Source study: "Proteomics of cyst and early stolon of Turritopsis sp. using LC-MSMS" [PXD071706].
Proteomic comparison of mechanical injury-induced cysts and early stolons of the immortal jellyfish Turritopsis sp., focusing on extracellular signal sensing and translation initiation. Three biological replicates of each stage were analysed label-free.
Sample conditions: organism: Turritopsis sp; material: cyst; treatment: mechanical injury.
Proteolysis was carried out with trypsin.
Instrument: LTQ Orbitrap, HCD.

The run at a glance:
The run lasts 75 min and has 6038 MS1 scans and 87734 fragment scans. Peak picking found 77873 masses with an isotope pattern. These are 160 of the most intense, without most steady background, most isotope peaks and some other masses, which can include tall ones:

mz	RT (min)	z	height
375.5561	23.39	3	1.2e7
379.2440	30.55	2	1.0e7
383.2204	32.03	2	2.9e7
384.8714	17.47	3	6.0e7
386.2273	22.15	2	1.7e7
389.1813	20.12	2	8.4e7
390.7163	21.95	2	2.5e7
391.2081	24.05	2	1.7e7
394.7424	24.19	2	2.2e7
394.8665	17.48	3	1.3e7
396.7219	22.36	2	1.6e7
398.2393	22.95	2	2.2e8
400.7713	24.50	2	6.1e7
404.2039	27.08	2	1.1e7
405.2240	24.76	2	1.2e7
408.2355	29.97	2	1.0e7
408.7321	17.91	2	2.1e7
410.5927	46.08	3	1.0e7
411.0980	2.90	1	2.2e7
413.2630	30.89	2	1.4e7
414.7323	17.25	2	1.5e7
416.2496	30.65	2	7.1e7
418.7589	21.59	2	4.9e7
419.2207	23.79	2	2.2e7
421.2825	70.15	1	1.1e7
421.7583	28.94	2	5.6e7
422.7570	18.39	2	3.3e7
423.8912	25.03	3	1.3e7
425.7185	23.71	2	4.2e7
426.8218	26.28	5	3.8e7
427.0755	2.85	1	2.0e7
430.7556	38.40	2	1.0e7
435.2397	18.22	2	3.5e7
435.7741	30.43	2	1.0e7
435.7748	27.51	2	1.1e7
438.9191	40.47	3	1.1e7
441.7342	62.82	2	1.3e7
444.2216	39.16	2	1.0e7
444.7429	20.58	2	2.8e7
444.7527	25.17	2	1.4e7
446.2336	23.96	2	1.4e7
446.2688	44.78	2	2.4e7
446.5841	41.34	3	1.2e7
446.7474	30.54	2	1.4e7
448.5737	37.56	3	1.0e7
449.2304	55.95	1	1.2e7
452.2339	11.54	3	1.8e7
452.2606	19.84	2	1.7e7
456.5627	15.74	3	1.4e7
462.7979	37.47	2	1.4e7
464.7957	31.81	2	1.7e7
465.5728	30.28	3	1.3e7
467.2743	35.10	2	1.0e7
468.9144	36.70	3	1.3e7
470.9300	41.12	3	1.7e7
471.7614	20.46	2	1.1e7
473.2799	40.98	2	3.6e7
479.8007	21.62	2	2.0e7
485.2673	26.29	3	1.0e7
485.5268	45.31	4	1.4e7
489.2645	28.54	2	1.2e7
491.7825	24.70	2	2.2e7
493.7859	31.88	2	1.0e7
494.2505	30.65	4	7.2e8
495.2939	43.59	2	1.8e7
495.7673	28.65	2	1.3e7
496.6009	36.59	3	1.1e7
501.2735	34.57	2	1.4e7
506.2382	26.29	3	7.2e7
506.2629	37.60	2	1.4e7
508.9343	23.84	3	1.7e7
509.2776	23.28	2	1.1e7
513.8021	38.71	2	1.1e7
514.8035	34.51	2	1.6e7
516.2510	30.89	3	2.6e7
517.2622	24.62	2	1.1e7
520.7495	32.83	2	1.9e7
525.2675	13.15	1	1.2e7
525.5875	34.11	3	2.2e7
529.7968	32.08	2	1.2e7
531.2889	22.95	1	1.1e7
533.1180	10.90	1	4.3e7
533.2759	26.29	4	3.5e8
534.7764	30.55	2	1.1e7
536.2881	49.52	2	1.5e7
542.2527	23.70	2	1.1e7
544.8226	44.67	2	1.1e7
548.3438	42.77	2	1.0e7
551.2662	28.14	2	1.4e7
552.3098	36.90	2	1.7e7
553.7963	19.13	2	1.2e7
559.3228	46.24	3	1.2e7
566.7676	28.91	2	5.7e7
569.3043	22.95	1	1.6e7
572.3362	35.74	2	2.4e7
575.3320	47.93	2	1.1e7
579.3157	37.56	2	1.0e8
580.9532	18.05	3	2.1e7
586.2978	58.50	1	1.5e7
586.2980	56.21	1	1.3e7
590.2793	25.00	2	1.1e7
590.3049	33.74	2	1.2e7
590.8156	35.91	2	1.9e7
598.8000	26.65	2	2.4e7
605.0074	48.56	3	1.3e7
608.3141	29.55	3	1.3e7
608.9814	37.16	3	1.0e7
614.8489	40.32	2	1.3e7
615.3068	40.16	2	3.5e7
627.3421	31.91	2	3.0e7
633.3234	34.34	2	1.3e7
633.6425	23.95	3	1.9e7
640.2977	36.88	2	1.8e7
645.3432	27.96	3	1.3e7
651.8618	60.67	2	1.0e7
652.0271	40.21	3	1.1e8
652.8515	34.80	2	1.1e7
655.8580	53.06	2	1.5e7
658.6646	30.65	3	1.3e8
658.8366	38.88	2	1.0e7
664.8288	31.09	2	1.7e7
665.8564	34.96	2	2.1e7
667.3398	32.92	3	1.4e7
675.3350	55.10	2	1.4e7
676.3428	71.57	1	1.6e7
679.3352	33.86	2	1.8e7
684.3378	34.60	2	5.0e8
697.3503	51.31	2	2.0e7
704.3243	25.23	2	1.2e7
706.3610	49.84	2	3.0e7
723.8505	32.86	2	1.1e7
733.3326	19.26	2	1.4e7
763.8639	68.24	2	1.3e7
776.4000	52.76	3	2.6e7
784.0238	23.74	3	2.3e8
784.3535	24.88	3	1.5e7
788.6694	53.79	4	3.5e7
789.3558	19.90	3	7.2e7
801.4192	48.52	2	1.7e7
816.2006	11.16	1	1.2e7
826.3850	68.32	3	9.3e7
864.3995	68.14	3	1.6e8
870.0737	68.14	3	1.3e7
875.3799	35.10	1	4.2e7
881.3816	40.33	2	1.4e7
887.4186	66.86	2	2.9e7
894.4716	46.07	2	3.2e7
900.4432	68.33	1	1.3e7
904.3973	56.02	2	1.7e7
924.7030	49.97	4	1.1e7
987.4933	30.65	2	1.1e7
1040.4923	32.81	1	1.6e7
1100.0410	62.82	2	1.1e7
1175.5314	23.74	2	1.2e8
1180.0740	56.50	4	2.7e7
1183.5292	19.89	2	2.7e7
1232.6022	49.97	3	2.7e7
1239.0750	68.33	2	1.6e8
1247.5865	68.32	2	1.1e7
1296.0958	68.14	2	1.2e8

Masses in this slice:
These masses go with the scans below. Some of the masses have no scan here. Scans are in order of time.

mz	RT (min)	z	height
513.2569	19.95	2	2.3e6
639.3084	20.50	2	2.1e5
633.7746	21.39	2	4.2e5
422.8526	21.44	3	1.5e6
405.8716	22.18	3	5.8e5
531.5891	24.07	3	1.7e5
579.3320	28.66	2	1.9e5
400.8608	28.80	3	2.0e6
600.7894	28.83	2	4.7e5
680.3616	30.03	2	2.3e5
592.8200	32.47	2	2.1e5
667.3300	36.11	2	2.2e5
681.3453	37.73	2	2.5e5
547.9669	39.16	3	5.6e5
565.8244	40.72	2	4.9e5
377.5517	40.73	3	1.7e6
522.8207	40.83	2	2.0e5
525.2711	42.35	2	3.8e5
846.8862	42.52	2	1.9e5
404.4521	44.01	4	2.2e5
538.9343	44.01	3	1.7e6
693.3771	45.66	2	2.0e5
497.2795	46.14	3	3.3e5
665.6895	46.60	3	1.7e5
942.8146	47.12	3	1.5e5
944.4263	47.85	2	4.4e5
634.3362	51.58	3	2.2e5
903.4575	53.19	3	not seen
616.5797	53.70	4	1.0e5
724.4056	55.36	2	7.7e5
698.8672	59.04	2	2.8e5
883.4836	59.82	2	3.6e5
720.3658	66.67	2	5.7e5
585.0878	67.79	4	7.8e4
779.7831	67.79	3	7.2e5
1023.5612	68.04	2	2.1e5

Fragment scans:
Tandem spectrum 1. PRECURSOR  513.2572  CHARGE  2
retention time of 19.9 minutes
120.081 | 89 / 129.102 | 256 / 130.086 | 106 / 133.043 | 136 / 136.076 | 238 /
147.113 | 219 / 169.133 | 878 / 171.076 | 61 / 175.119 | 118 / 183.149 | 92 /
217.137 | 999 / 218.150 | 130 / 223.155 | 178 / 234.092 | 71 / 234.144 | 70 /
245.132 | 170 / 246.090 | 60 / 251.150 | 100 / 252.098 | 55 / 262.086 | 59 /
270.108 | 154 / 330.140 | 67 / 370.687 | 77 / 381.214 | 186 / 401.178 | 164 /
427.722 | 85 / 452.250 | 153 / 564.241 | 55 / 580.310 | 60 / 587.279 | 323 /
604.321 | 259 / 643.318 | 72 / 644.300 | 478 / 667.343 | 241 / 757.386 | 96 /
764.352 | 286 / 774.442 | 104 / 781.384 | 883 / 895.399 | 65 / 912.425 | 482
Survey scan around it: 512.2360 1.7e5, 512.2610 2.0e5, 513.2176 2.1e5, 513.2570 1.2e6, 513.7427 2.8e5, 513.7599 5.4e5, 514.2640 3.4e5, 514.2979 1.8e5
Putative IDs: {"LN[+0.9840]MDLGSFK": 0.10, "LMDVAGTYR": 0.10, "IMQDYLSR": 0.10}
Annotated peaks, assuming the first: immonium F 120.081 | y1-H2O+ 129.102 | y1-NH3+ 130.086 | y1+ 147.113 | y3+ 381.214 | y8-NH3+ 895.399 | y8+ 912.425

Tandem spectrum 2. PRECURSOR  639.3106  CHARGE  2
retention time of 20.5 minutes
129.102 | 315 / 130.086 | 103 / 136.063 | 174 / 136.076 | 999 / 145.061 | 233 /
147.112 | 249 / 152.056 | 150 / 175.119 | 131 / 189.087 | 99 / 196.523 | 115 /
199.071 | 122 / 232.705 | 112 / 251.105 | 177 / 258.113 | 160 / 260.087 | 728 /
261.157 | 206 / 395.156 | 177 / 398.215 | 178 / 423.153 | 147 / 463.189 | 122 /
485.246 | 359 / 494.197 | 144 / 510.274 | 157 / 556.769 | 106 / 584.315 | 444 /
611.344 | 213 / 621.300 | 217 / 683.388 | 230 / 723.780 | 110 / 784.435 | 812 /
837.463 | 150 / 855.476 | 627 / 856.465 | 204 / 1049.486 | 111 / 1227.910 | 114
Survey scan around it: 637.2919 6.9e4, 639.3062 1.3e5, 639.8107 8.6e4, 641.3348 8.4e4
Putative IDs: {"SGDYATVVSHNK": 0.99}
Annotated peaks: y1-H2O+ 129.102 | y1-NH3+ 130.086 | immonium Y 136.076 | b2+ 145.061 | y1+ 147.112 | b3+ 260.087 | y2+ 261.157 | a4+ 395.156 | y3+ 398.215 | b4+ 423.153 | y4+ 485.246 | b5+ 494.197 | y5+ 584.315 | y6+ 683.388 | y7+ 784.435 | y8-H2O+ 837.463 | y8+ 855.476

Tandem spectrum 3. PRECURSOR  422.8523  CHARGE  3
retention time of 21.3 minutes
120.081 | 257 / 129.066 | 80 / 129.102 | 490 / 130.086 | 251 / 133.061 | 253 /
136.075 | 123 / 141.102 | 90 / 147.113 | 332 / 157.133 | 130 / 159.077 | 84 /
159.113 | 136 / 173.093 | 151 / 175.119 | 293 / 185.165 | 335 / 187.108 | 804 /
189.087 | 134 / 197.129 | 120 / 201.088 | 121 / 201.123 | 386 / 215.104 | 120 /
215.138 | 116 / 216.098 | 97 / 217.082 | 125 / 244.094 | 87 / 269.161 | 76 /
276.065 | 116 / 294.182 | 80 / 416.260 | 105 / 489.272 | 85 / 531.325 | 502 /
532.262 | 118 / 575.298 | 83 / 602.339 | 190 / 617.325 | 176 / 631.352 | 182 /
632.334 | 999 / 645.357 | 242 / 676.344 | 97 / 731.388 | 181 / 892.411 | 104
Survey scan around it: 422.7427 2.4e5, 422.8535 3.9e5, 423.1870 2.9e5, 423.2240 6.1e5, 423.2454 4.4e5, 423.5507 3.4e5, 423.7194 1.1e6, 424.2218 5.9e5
Putative IDs: {"DC[+57.0215]VSETSGHFK": 0.99}
Annotated peaks: immonium F 120.081 | y1-H2O+ 129.102 | y1-NH3+ 130.086 | y1+ 147.113 | b2+ 276.065 | y2+ 294.182 | y5+ 575.298 | y6+ 676.344 | y8+ 892.411

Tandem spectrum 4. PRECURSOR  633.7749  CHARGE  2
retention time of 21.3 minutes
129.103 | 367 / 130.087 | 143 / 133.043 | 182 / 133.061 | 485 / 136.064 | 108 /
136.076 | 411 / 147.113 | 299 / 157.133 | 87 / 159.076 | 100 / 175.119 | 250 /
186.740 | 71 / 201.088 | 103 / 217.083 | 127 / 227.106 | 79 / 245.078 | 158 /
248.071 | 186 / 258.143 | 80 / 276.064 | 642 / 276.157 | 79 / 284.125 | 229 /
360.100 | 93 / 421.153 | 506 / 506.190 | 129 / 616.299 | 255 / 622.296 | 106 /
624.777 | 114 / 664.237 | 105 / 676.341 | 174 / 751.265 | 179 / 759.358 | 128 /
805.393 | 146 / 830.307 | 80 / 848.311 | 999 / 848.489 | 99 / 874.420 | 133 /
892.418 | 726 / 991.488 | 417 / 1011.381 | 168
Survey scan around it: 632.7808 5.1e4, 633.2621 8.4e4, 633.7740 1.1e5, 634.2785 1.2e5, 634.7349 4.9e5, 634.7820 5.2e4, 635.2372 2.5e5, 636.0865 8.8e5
The same neutral mass as scan 3, in a different charge state and at about the same time. The peaks in common include scan 3's b2+, y1+, y6+ and y8+.
Putative IDs: {"DC[+57.0215]VSETSGHFK": 0.99}
Annotated peaks: y1-H2O+ 129.103 | y1-NH3+ 130.087 | immonium C(cam) 133.043 | y1+ 147.113 | a2+ 248.071 | b2+ 276.064 | parent-H2O++ 624.777 | y6+ 676.341 | y7+ 805.393 | y8+ 892.418 | y9+ 991.488

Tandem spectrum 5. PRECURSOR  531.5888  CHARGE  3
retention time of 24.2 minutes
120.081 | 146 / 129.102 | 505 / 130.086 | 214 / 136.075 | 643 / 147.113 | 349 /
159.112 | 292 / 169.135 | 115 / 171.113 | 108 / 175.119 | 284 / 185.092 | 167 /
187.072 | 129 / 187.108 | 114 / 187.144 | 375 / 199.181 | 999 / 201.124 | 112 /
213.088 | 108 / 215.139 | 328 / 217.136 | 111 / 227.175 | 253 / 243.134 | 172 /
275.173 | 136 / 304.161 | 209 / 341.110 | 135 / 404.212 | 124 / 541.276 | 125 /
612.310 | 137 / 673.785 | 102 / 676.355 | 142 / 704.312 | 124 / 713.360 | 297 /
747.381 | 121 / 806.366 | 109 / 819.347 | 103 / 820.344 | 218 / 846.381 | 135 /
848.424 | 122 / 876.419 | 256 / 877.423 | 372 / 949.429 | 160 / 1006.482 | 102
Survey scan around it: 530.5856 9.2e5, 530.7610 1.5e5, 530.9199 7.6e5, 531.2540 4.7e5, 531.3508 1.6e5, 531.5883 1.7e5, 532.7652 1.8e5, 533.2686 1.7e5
Putative IDs: {"LIEDDEYTAHEGAK selected as M+2": 0.99}
Annotated peaks: y1-H2O+ 129.102 | y1-NH3+ 130.086 | immonium Y 136.075 | y1+ 147.113 | internal-EG 187.072 | a2+ 199.181 | y2-NH3+ 201.124 | internal-IE-CO 215.139 | b2+ 227.175 | internal-IE 243.134 | y3+ 275.173 | y4+ 404.212 | y5+ 541.276 | y6+ 612.310 | y12-H2O++ 673.785 | y7+ 713.360 | y8+ 876.419 | y8+ isotope 877.423

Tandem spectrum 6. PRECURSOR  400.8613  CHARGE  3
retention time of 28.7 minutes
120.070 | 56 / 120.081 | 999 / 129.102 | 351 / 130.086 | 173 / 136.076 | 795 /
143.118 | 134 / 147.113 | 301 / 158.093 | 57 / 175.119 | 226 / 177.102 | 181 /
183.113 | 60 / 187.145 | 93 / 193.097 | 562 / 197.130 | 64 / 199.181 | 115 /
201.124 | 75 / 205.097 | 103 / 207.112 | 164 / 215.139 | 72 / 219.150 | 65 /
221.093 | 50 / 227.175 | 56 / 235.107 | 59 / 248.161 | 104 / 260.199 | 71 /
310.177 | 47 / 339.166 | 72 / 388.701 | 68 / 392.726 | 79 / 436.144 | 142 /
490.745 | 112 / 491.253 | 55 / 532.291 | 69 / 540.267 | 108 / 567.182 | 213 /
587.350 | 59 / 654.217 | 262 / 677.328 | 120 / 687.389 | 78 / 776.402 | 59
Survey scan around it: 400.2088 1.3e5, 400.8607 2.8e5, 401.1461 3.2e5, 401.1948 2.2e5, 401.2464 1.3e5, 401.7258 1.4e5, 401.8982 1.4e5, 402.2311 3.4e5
Putative IDs: {"GYGFVHYETK": 0.99}
Annotated peaks: immonium F 120.081 | y1-H2O+ 129.102 | y1-NH3+ 130.086 | immonium Y 136.076 | y1+ 147.113 | internal-GF-CO 177.102 | a2+ 193.097 | internal-GF 205.097 | b2+ 221.093 | y2+ 248.161 | y5++ 339.166 | y6++ 388.701 | y8++ 490.745 | y4+ 540.267 | y5+ 677.328 | y6+ 776.402

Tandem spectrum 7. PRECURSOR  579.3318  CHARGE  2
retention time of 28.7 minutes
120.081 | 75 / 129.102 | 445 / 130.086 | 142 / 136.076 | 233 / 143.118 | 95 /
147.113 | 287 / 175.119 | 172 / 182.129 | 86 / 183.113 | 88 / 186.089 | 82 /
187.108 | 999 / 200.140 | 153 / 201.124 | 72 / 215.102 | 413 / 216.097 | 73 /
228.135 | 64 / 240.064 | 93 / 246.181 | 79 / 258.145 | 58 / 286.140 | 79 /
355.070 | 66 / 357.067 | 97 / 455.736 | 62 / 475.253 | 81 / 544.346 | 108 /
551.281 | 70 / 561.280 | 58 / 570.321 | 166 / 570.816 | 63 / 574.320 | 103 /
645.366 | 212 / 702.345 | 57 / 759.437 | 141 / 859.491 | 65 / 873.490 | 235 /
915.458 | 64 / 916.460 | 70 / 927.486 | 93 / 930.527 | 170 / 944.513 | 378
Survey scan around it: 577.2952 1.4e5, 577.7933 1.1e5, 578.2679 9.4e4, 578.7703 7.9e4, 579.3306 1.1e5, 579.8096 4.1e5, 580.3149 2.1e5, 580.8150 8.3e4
Putative IDs: {"QVATLAVAGAEK": 0.95}
Annotated peaks: y1-H2O+ 129.102 | y1-NH3+ 130.086 | y1+ 147.113 | a2+ 200.140 | b2+ 228.135 | y2-H2O+ 258.145 | y5+ 475.253 | parent-H2O++ 570.321 | parent-NH3++ 570.816 | y6+ 574.320 | y9+ 859.491 | y10+ 930.527

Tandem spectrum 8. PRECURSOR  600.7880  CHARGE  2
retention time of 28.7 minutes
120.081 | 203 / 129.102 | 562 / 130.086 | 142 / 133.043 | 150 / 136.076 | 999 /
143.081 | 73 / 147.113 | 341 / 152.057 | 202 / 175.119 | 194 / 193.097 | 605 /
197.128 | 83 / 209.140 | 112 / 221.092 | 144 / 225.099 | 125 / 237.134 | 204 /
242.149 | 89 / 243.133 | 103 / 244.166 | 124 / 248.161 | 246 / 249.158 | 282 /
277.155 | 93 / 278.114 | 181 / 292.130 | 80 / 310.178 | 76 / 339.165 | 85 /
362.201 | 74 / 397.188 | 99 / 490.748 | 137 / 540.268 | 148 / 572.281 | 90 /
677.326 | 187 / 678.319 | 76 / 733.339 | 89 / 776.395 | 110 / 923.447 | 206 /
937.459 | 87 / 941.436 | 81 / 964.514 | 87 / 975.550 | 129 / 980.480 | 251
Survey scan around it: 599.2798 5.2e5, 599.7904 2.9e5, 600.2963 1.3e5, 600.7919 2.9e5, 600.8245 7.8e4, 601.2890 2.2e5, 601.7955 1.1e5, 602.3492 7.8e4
Same neutral mass as scan 6, at another charge and at about the same time. The peaks in common include that scan's b2+, y1+, y2+, y4+, y5+, y5++, y6+ and y8++.
Putative IDs: {"GYGFVHYETK": 0.99}
Annotated peaks: immonium F 120.081 | y1-H2O+ 129.102 | y1-NH3+ 130.086 | immonium Y 136.076 | y1+ 147.113 | a2+ 193.097 | internal-VH-CO 209.140 | b2+ 221.092 | internal-VH 237.134 | y2+ 248.161 | b3+ 278.114 | y5++ 339.165 | y8++ 490.748 | y4+ 540.268 | y9++ 572.281 | y5+ 677.326 | y6+ 776.395 | y8+ 980.480

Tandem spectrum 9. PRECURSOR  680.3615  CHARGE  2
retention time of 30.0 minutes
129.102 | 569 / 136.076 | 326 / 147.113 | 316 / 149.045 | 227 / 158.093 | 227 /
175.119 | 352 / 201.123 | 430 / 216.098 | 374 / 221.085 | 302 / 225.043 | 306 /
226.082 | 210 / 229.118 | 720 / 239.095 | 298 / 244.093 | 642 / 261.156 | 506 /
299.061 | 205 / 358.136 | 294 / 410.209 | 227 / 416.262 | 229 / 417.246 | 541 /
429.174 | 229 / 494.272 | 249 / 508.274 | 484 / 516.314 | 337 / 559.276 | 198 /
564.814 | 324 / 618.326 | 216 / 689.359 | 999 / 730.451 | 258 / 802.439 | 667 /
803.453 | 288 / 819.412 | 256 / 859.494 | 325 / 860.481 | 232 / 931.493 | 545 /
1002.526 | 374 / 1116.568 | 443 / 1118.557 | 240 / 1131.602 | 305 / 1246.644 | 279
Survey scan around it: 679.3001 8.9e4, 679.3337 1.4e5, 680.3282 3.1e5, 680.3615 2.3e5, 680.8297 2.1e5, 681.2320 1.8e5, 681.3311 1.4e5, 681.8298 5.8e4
Putative IDs: {"IDSGQETIVGVNK": 0.99}
Annotated peaks: y1-H2O+ 129.102 | y1+ 147.113 | a2+ 201.123 | b2+ 229.118 | y2+ 261.156 | y4+ 417.246 | y9++ 494.272 | y5+ 516.314 | y7+ 730.451 | y8+ 859.494 | y11+ 1131.602 | y12+ 1246.644

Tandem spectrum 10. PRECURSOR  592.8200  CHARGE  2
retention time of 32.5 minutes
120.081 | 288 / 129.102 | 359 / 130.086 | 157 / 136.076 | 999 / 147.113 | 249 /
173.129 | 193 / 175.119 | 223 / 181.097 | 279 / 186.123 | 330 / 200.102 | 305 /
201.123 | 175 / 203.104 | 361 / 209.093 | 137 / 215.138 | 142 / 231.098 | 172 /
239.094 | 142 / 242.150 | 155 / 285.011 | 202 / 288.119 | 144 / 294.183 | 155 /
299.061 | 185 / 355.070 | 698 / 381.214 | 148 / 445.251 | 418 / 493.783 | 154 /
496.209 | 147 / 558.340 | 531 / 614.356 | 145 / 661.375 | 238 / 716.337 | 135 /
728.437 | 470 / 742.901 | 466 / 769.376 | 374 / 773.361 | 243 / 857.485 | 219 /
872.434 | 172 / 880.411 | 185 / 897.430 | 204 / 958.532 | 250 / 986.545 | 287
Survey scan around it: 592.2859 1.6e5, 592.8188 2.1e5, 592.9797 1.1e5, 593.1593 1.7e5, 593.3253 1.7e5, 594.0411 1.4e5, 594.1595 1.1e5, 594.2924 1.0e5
Putative IDs: {"EPTEGIIGVNR": 0.99}
Annotated peaks: y1+ 175.119 | b2-H2O+ 209.093 | internal-TEG 288.119 | y4+ 445.251 | b5-H2O+ 496.209 | y5+ 558.340 | y7+ 728.437 | y8+ 857.485 | y9+ 958.532

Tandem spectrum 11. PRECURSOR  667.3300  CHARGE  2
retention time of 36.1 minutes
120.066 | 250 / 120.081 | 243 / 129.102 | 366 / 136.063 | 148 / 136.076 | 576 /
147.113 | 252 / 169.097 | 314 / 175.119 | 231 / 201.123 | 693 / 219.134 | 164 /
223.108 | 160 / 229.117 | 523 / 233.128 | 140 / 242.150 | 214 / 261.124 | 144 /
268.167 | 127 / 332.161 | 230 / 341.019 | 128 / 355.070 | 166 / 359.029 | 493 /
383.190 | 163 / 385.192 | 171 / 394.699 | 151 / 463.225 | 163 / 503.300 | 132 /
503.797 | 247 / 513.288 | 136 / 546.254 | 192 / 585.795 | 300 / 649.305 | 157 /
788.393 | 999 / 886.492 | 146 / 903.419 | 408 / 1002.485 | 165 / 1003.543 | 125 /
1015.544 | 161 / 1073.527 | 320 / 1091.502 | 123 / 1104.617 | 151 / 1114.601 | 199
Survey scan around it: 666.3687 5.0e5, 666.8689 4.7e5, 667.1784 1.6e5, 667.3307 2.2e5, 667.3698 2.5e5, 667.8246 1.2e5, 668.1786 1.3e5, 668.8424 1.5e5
Putative IDs: {"YPAVDPLDSNSR": 0.99}
Annotated peaks: immonium Y 136.076 | y1+ 175.119 | a2+ 233.128 | b2+ 261.124 | internal-PAV 268.167 | b3+ 332.161 | internal-PAVD 383.190 | y7++ 394.699 | y4+ 463.225 | b5+ 546.254 | y11++ 585.795 | y7+ 788.393 | y8+ 903.419 | y9+ 1002.485 | y10+ 1073.527

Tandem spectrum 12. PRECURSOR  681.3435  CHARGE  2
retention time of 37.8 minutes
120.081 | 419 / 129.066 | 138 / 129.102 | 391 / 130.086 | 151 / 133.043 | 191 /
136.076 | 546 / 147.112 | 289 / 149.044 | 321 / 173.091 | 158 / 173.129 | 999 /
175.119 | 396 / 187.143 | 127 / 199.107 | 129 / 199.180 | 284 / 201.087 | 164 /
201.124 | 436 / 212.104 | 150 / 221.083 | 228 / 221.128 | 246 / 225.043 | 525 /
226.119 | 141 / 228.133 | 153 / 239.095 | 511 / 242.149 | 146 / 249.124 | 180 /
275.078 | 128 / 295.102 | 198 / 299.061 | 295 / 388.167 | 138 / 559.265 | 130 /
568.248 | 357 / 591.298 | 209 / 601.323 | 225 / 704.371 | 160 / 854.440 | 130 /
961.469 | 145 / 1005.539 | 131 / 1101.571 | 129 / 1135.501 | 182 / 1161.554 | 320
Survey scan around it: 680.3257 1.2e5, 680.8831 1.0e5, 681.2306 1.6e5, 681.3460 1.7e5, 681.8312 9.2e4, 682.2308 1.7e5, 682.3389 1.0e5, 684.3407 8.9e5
Putative IDs: {"SIAEEQISDLEK": 0.90}
Annotated peaks: y1-H2O+ 129.102 | y1-NH3+ 130.086 | y1+ 147.112 | a2+ 173.129 | b2+ 201.124 | y5+ 591.298 | y6+ 704.371 | y8+ 961.469 | y10+ 1161.554

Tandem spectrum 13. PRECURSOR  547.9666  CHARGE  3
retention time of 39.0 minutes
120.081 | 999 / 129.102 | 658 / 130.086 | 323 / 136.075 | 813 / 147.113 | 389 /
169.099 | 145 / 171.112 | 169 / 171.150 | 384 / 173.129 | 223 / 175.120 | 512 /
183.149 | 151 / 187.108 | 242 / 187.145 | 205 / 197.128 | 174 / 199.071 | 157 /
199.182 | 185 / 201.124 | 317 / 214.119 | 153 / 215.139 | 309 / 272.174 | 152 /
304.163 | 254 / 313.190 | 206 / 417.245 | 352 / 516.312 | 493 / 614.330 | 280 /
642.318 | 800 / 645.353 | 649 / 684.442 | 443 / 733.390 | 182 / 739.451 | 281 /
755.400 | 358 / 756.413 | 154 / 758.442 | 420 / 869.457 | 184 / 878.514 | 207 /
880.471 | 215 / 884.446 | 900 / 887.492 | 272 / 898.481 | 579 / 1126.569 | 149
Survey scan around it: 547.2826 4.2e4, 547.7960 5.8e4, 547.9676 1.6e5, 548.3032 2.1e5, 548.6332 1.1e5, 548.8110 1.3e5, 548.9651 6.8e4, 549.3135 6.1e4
Putative IDs: {"IRNEEIQ[+0.9840]IEVIER": 0.99}
Annotated peaks: y1+ 175.120 | y2+ 304.163 | y3+ 417.245 | y4+ 516.312 | b5+ 642.318 | y5+ 645.353 | b6+ 755.400 | y6+ 758.442 | y7-H2O+ 869.457 | b7+ 884.446 | y7+ 887.492 | b9+ 1126.569

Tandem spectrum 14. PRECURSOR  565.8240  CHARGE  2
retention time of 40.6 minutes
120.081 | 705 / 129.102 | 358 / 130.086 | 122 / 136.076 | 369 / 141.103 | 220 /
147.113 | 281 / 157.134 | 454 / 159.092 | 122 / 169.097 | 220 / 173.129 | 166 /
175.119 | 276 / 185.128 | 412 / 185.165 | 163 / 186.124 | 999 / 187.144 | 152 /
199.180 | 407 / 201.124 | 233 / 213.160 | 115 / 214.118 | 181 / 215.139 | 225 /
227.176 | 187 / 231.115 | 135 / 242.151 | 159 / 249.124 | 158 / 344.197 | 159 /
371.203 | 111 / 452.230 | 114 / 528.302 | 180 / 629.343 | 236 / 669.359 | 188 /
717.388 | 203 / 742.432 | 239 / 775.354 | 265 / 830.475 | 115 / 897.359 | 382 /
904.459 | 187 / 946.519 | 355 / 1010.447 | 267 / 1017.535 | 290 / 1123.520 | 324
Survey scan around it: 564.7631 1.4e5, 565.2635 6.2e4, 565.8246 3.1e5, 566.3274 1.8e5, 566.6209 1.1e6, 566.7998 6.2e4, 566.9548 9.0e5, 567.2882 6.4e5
Putative IDs: {"IAGFITHLMK": 0.99}
Annotated peaks: immonium F 120.081 | y1-H2O+ 129.102 | y1-NH3+ 130.086 | y1+ 147.113 | a2+ 157.134 | b2+ 185.128 | b3+ 242.151 | b4-H2O+ 371.203 | y4+ 528.302 | y5+ 629.343 | y6+ 742.432 | y8+ 946.519

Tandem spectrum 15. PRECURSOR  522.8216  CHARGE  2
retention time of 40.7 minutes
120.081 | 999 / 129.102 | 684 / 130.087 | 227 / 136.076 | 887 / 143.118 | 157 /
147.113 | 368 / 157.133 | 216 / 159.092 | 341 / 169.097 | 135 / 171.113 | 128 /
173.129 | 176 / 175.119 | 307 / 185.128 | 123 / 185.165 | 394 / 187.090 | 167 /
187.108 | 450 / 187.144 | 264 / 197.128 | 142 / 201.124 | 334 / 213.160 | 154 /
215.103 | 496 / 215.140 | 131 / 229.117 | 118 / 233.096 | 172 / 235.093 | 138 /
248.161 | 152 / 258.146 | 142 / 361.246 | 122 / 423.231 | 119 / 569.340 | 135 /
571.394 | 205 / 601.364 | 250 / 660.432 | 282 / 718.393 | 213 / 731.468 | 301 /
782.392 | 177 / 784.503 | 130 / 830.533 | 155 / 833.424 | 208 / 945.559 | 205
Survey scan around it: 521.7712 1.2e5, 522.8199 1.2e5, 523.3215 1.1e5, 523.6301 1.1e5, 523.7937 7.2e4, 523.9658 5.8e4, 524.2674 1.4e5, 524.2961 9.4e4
Putative IDs: {"VDVASVIITK": 0.99}
Annotated peaks: y1-H2O+ 129.102 | y1-NH3+ 130.087 | y1+ 147.113 | a2+ 187.108 | b2+ 215.103 | y2+ 248.161 | internal-VAS 258.146 | y3+ 361.246 | y6+ 660.432 | y7+ 731.468 | y8+ 830.533 | y9+ 945.559

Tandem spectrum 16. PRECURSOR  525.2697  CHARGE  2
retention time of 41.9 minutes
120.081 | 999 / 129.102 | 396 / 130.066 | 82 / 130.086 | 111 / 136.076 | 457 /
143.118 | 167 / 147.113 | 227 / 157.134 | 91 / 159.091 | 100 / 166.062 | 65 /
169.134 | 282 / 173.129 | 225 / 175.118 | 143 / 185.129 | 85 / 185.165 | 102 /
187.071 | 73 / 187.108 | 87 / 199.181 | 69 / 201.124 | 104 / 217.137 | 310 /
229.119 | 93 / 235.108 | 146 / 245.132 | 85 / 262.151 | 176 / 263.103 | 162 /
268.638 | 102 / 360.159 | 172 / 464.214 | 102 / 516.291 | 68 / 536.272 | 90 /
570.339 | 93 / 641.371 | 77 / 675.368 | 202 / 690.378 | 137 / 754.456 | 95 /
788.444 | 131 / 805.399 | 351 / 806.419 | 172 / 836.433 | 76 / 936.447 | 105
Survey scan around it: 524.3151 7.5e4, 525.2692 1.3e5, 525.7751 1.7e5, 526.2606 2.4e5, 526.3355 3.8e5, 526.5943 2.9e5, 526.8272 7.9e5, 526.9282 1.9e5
Putative IDs: {"LMDLLSDSR": 0.99}
Annotated peaks: y1+ 175.118 | a2+ 217.137 | b2+ 245.132 | y2+ 262.151 | b3+ 360.159 | y4+ 464.214 | y6+ 690.378 | y7+ 805.399 | y8+ 936.447

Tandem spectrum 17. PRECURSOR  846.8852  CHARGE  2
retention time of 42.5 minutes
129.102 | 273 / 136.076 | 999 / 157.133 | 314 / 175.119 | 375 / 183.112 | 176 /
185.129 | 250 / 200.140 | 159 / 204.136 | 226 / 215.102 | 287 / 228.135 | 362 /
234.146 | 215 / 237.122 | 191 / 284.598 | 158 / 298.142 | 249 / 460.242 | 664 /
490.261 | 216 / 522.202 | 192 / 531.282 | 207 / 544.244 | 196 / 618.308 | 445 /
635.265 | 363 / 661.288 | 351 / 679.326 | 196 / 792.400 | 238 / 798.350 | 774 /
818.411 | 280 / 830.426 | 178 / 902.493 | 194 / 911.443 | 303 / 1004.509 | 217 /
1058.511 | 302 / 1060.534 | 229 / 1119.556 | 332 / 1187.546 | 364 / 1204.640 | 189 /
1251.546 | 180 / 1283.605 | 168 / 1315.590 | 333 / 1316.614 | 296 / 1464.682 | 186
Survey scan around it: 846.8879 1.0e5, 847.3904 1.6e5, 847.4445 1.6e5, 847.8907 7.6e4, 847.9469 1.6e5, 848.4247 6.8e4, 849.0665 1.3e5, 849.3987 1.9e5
Putative IDs: {"[+42.0106]-ATYQEFIHQNEDR": 0.99}
Annotated peaks: immonium Y 136.076 | y1+ 175.119 | b2+ 215.102 | b5+ 635.265 | y5+ 661.288 | y6+ 798.350 | y7+ 911.443 | y8+ 1058.511 | y9+ 1187.546 | y10+ 1315.590

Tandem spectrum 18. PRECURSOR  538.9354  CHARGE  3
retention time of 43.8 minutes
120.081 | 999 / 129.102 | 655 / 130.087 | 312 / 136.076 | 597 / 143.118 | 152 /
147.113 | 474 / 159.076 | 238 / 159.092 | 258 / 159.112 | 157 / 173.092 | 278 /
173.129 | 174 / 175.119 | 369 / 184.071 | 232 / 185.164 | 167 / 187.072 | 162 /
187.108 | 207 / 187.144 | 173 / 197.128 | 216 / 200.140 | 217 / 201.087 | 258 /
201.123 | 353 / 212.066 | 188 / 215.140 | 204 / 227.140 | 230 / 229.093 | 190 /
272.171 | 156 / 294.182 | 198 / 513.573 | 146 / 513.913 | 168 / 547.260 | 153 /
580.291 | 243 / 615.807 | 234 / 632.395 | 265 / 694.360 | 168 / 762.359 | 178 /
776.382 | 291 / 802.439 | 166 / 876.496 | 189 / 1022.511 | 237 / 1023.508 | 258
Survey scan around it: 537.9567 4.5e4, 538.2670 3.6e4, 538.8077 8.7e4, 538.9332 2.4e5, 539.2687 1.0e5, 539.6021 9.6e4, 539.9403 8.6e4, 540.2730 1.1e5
Putative IDs: {"NNGVAHFLEHMAFK": 0.99}
Annotated peaks: immonium F 120.081 | y1-H2O+ 129.102 | y1-NH3+ 130.087 | y1+ 147.113 | b2-NH3+ 212.066 | b2+ 229.093 | y2+ 294.182 | y9++ 580.291 | y10++ 615.807 | y6+ 762.359 | y8+ 1022.511 | y8+ isotope 1023.508

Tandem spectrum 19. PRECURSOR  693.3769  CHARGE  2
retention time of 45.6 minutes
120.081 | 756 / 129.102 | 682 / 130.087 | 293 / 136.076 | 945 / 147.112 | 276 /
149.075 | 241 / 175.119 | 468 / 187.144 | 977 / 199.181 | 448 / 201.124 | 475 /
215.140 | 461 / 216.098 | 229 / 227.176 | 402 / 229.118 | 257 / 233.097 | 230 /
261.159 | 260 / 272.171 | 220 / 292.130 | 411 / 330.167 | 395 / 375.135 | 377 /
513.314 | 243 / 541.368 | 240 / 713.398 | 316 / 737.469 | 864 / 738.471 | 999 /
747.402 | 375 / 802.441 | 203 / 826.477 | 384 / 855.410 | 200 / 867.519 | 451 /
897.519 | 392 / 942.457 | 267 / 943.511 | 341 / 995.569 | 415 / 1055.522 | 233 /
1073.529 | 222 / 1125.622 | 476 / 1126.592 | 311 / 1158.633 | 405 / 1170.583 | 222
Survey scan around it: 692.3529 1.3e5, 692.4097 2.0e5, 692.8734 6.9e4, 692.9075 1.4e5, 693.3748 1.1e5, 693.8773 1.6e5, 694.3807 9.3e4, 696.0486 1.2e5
Putative IDs: {"MQDLALAEGALPR selected as M+1": 0.90}
Annotated peaks: y1+ 175.119 | y2+ 272.171 | b3+ 375.135 | y5+ 513.314 | y7+ 713.398 | y8+ 826.477 | y9+ 897.519 | y11+ 1125.622

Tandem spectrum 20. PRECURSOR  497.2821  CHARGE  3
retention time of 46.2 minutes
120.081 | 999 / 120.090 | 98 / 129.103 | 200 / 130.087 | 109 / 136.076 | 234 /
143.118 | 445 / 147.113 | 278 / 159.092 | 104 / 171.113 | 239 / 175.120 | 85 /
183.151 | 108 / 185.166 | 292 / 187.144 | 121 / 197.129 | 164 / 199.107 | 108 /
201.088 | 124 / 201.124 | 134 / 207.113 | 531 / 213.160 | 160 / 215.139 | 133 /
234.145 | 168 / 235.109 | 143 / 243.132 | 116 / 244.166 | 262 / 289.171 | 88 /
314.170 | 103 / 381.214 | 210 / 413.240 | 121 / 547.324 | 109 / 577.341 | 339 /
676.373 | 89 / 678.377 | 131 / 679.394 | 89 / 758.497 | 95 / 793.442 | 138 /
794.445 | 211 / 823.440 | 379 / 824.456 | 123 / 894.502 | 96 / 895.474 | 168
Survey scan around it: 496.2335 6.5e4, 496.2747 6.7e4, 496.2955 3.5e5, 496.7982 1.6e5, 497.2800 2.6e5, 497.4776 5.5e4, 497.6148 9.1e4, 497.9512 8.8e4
Putative IDs: {"VLEALTGQTPVFSK": 0.99}
Annotated peaks: immonium F 120.081 | y1-H2O+ 129.103 | y1-NH3+ 130.087 | y1+ 147.113 | internal-TP-CO 171.113 | a2+ 185.166 | internal-LT-CO 187.144 | internal-PV 197.129 | internal-TP 199.107 | internal-EA 201.088 | internal-FS-CO 207.113 | b2+ 213.160 | internal-LT 215.139 | y2+ 234.145 | internal-FS 235.109 | internal-LE 243.132 | y5++ 289.171 | internal-LEA 314.170 | y3+ 381.214 | b4+ 413.240 | y5+ 577.341 | y6+ 678.377 | b8-H2O+ 794.445

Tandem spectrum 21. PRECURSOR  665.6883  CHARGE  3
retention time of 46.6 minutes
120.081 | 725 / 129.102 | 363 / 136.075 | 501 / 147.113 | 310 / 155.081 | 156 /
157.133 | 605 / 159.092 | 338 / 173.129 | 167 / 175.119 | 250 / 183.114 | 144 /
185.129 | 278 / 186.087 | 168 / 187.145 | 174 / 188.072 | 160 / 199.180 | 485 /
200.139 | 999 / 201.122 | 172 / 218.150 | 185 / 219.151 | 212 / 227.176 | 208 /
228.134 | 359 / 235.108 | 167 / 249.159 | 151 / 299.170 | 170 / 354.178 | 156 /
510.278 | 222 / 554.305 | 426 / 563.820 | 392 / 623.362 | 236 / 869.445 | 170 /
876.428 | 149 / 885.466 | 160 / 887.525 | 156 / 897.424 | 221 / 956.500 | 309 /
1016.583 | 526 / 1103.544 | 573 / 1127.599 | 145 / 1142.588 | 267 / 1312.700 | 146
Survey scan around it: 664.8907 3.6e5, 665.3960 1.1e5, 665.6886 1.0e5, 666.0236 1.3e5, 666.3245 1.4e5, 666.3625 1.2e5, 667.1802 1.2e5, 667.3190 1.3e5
Putative IDs: {"NIAAGQQGLSVAFDLPTHR": 0.99}
Annotated peaks: immonium F 120.081 | y1+ 175.119 | a2+ 200.139 | b2+ 228.134 | b3+ 299.170 | y4+ 510.278 | y5+ 623.362 | y7+ 885.466 | y8+ 956.500 | y10+ 1142.588 | y12+ 1312.700

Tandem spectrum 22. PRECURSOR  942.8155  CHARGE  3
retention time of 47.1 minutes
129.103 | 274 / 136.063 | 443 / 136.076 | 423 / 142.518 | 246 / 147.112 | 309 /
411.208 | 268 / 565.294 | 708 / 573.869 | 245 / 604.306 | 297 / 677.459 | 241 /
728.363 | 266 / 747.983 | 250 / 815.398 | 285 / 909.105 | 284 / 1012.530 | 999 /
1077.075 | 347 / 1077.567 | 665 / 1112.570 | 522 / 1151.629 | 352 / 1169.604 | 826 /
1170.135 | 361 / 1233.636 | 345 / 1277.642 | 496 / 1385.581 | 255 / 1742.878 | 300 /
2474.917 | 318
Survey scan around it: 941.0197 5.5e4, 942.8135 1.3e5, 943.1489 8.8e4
Putative IDs: {"SGQSELAEPIAIRPTSETVMYPSYAK selected as M+1": 0.90}
Annotated peaks: y1-H2O+ 129.103 | immonium Y 136.076 | y1+ 147.112 | y5+ 565.294 | y6+ 728.363 | y14++ 815.398 | y18++ 1012.530 | y20++ 1112.570 | y22++ 1233.636 | y15+ 1742.878

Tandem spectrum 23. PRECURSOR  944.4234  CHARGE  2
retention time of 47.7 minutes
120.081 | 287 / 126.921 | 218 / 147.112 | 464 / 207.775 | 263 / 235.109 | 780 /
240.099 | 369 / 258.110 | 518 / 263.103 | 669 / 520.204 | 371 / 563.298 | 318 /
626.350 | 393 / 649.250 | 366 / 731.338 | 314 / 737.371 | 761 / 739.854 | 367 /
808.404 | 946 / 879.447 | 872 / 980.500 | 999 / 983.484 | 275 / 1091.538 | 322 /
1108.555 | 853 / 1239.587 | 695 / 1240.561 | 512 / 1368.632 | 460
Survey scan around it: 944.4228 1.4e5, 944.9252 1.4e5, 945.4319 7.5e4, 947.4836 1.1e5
Putative IDs: {"DFEQEMQTAASSSSLEK": 0.99}
Annotated peaks: immonium F 120.081 | y1+ 147.112 | a2+ 235.109 | internal-EQ-H2O 240.099 | internal-EQ 258.110 | b2+ 263.103 | b4+ 520.204 | y5+ 563.298 | b5+ 649.250 | y7+ 737.371 | y14-H2O++ 739.854 | y8+ 808.404 | y9+ 879.447 | y10+ 980.500 | y11-NH3+ 1091.538 | y11+ 1108.555 | y12+ 1239.587 | y13+ 1368.632

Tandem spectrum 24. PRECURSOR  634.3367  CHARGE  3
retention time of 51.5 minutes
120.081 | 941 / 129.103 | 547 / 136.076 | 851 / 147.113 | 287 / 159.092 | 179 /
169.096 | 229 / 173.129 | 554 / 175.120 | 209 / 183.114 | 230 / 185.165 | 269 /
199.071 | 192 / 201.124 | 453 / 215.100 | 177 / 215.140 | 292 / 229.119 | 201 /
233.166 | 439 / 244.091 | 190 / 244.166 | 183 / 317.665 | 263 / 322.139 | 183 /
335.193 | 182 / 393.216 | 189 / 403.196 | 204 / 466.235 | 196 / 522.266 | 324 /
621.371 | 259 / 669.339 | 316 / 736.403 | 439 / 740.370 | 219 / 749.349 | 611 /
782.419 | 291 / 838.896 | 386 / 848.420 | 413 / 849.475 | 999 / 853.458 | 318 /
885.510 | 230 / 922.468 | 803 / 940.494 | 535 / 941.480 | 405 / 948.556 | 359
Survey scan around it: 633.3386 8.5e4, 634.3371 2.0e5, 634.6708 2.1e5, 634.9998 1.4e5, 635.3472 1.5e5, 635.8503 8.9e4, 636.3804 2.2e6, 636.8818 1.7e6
Putative IDs: {"IFAAHEIASIVDPAMSTK": 0.99}
Annotated peaks: immonium F 120.081 | y1-H2O+ 129.103 | y1+ 147.113 | y3-H2O++ 159.092 | a2+ 233.166 | y6++ 317.665 | y3+ 335.193 | y4+ 466.235 | b6+ 669.339 | y7+ 749.349 | b7+ 782.419 | y8+ 848.420 | b8+ 853.458 | b9+ 940.494

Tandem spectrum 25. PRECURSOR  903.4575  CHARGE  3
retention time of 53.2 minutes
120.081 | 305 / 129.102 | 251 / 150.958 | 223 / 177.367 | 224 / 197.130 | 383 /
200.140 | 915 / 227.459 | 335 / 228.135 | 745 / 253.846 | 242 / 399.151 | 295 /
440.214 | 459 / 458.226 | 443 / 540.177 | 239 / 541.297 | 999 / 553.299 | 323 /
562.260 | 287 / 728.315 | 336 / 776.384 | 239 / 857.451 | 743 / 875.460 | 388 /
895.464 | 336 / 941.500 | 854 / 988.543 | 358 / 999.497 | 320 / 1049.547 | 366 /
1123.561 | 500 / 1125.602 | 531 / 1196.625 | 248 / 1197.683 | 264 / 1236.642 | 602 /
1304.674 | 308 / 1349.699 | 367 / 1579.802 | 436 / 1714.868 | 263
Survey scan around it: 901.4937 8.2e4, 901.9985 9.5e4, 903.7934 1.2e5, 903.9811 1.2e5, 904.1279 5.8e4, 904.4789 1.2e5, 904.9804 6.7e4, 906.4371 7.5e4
Putative IDs: {"VPADDLTDPAPATTFAHLDANTVLSR": 0.90}
Annotated peaks: immonium F 120.081 | b2+ 197.130 | internal-PADD 399.151 | y16++ 857.451 | y8+ 875.460 | y18++ 941.500 | y9+ 988.543 | y20++ 1049.547 | y10+ 1125.602 | y11+ 1196.625

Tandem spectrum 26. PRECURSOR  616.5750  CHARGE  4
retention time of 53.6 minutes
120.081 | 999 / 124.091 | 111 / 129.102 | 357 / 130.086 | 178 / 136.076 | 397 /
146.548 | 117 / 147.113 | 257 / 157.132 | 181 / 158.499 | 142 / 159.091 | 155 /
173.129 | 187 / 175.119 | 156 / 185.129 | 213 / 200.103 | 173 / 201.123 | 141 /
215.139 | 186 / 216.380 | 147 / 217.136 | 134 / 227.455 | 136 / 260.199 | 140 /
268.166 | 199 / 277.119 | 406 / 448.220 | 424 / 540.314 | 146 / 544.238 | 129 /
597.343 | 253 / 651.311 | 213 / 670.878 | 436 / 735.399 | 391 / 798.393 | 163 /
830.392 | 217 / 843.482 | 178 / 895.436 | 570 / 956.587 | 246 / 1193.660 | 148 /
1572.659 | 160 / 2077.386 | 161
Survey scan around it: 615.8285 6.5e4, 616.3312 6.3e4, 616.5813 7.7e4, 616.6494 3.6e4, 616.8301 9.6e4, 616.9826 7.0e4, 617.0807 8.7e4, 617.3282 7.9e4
Putative IDs: {"KWTRPPISLNFEVPFSC[+57.0215]SGLK": 0.90}
Annotated peaks: immonium F 120.081 | y1-H2O+ 129.102 | y1-NH3+ 130.086 | y1+ 147.113 | immonium W 159.091 | internal-IS-CO 173.129 | b3-NH3++ 200.103 | internal-IS 201.123 | y2+ 260.199 | internal-FE 277.119 | y8++ 448.220 | b10++ 597.343 | y6+ 651.311 | b11++ 670.878 | b12++ 735.399 | y8+ 895.436

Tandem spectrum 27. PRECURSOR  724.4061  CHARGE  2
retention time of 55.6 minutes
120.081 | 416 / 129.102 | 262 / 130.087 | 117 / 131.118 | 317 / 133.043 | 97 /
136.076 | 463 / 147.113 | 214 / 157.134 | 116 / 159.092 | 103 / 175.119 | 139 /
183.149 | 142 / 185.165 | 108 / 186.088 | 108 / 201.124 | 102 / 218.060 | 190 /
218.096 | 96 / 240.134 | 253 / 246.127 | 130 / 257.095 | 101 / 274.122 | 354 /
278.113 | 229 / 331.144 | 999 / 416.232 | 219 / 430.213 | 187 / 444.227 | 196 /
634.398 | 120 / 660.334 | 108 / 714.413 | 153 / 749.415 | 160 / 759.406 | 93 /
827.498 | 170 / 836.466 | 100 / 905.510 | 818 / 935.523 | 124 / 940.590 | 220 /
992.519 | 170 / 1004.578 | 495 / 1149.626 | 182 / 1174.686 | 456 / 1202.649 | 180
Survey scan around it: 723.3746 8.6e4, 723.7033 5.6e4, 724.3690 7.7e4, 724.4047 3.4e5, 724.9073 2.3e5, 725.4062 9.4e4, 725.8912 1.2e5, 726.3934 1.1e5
Putative IDs: {"IC[+57.0215]GLVGVDQFLVK": 0.99}
Annotated peaks: immonium F 120.081 | y1-H2O+ 129.102 | y1-NH3+ 130.087 | immonium C(cam) 133.043 | y1+ 147.113 | internal-C[+57.0215]G 218.060 | a2+ 246.127 | b2+ 274.122 | b3+ 331.144 | y7-NH3++ 416.232 | internal-C[+57.0215]GLV 430.213 | b4+ 444.227 | y5+ 634.398 | y6+ 749.415 | y8+ 905.510 | y9+ 1004.578 | y11+ 1174.686

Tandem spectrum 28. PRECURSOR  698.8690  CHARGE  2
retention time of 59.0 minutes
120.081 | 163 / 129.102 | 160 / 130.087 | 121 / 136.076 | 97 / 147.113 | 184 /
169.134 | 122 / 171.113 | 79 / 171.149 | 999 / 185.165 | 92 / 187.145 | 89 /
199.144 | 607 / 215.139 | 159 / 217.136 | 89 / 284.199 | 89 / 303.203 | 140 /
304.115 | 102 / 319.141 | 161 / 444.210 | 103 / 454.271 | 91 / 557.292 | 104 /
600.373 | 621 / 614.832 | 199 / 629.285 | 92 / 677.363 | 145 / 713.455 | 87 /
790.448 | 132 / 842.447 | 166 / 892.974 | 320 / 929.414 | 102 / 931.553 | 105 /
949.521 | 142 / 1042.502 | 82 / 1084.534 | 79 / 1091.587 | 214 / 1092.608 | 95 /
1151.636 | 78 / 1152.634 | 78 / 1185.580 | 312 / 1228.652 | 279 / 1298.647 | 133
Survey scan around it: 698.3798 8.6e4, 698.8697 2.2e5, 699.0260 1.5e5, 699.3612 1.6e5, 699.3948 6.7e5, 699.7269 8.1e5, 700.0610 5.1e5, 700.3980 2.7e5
Putative IDs: {"LGLALNYSVFHY": 0.85}
Annotated peaks: immonium F 120.081 | immonium Y 136.076 | b2+ 171.113 | b3+ 284.199 | y2+ 319.141 | y7+ 929.414 | y8+ 1042.502

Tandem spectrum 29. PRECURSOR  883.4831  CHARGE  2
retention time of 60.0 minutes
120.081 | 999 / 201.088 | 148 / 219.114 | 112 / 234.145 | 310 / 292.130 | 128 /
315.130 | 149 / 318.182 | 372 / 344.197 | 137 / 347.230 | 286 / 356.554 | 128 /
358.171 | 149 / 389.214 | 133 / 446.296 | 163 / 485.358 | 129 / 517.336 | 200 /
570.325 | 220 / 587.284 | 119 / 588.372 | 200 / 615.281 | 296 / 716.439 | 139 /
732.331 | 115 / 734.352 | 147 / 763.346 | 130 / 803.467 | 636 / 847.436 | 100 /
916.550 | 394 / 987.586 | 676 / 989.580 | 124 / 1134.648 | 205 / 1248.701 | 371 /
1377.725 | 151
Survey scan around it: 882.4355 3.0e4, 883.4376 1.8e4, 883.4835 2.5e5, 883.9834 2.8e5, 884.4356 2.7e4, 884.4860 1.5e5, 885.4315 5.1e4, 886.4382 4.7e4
Putative IDs: {"LGFAENFALSGAAAVISK": 0.99}
Annotated peaks: immonium F 120.081 | internal-AE 201.088 | internal-FA 219.114 | y2+ 234.145 | internal-AEN 315.130 | b3+ 318.182 | y3+ 347.230 | b4+ 389.214 | y4+ 446.296 | y5+ 517.336 | y6+ 588.372 | b6-NH3+ 615.281 | y8+ 716.439 | y9+ 803.467 | y10+ 916.550 | y11+ 987.586 | y12+ 1134.648 | y13+ 1248.701 | y14+ 1377.725

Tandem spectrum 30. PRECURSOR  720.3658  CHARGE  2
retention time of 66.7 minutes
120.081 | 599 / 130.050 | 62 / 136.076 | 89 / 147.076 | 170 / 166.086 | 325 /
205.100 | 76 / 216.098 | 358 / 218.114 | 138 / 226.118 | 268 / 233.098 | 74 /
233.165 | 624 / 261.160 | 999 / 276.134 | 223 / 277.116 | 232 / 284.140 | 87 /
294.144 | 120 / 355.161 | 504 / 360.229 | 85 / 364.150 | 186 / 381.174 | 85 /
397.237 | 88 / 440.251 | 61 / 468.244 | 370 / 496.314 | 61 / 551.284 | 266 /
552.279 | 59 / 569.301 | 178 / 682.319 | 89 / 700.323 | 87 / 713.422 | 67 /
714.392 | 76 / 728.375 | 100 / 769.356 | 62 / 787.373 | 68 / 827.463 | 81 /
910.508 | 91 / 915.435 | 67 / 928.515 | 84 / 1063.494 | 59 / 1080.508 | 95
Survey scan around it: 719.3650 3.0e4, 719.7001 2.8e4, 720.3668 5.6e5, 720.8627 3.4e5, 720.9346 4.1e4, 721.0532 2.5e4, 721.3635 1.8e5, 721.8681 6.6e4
Putative IDs: {"FLVPQELTMSQF": 0.99}
Annotated peaks: immonium F 120.081 | y1+ 166.086 | internal-TM-CO 205.100 | internal-SQ 216.098 | internal-PQ 226.118 | internal-TM 233.098 | a2+ 233.165 | b2+ 261.160 | y2-H2O+ 276.134 | y2-NH3+ 277.116 | y2+ 294.144 | internal-PQE 355.161 | b3+ 360.229 | y3-NH3+ 364.150 | y3+ 381.174 | internal-PQEL 468.244 | b6+ 714.392 | b7+ 827.463 | b8-H2O+ 910.508 | b8+ 928.515 | y9-NH3+ 1063.494 | y9+ 1080.508

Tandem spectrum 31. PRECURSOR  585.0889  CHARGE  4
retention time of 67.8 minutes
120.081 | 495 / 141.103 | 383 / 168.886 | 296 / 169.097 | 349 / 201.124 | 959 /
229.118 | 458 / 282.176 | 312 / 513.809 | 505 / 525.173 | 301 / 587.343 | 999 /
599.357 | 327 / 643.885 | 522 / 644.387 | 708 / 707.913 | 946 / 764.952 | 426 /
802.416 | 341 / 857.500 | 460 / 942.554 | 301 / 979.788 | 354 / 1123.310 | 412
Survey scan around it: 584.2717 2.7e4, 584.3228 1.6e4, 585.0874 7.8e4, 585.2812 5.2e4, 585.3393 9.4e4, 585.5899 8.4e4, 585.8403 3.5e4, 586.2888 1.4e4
Putative IDs: {"DLQPAVSVLQLFLSSPRPTLR": 0.90}
Annotated peaks: immonium F 120.081 | internal-PA-CO 141.103 | internal-PA 169.097 | a2+ 201.124 | b2+ 229.118 | y9++ 513.809 | y10++ 587.343 | y11++ 643.885 | y11++ isotope 644.387 | y12++ 707.913 | y15++ 857.500 | y17++ 942.554

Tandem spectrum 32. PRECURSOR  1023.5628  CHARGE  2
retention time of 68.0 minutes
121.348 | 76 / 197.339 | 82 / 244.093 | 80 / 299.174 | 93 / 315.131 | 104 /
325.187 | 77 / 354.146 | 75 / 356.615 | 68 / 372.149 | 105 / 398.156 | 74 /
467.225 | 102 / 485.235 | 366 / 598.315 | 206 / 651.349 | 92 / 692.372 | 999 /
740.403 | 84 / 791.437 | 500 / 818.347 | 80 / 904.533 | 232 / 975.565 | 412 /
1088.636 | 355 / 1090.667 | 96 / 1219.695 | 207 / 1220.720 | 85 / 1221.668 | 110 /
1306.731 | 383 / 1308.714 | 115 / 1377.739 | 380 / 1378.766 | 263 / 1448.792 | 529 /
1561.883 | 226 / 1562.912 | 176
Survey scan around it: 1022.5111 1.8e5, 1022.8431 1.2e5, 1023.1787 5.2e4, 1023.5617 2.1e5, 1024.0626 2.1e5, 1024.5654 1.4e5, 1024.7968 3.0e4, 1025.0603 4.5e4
Putative IDs: unassigned

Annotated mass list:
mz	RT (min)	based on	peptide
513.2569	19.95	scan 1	LN[+0.9840]MDLGSFK (only a guess)
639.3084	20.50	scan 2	SGDYATVVSHNK
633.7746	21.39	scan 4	DC[+57.0215]VSETSGHFK
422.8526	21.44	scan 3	DC[+57.0215]VSETSGHFK
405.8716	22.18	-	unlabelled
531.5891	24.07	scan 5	LIEDDEYTAHEGAK selected as M+2
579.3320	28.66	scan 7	QVATLAVAGAEK
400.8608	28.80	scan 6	GYGFVHYETK
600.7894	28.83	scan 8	GYGFVHYETK
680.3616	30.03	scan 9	IDSGQETIVGVNK
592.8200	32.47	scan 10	EPTEGIIGVNR
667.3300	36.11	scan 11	YPAVDPLDSNSR
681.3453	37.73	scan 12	SIAEEQISDLEK
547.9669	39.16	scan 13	IRNEEIQ[+0.9840]IEVIER
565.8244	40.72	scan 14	IAGFITHLMK
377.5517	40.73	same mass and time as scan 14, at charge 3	IAGFITHLMK
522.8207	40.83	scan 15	VDVASVIITK
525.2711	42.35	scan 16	LMDLLSDSR
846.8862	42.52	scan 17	[+42.0106]-ATYQEFIHQNEDR
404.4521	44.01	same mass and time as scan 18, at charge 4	NNGVAHFLEHMAFK
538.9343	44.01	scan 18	NNGVAHFLEHMAFK
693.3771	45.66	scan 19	MQDLALAEGALPR selected as M+1
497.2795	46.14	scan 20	VLEALTGQTPVFSK
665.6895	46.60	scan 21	NIAAGQQGLSVAFDLPTHR
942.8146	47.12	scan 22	SGQSELAEPIAIRPTSETVMYPSYAK selected as M+1
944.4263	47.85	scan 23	DFEQEMQTAASSSSLEK
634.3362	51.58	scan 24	IFAAHEIASIVDPAMSTK
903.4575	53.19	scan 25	VPADDLTDPAPATTFAHLDANTVLSR
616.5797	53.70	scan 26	KWTRPPISLNFEVPFSC[+57.0215]SGLK
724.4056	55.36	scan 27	IC[+57.0215]GLVGVDQFLVK
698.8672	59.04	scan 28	LGLALNYSVFHY
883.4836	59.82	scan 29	LGFAENFALSGAAAVISK
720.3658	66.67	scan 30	FLVPQELTMSQF
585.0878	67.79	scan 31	DLQPAVSVLQLFLSSPRPTLR
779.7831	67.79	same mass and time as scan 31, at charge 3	DLQPAVSVLQLFLSSPRPTLR
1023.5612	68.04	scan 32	unlabelled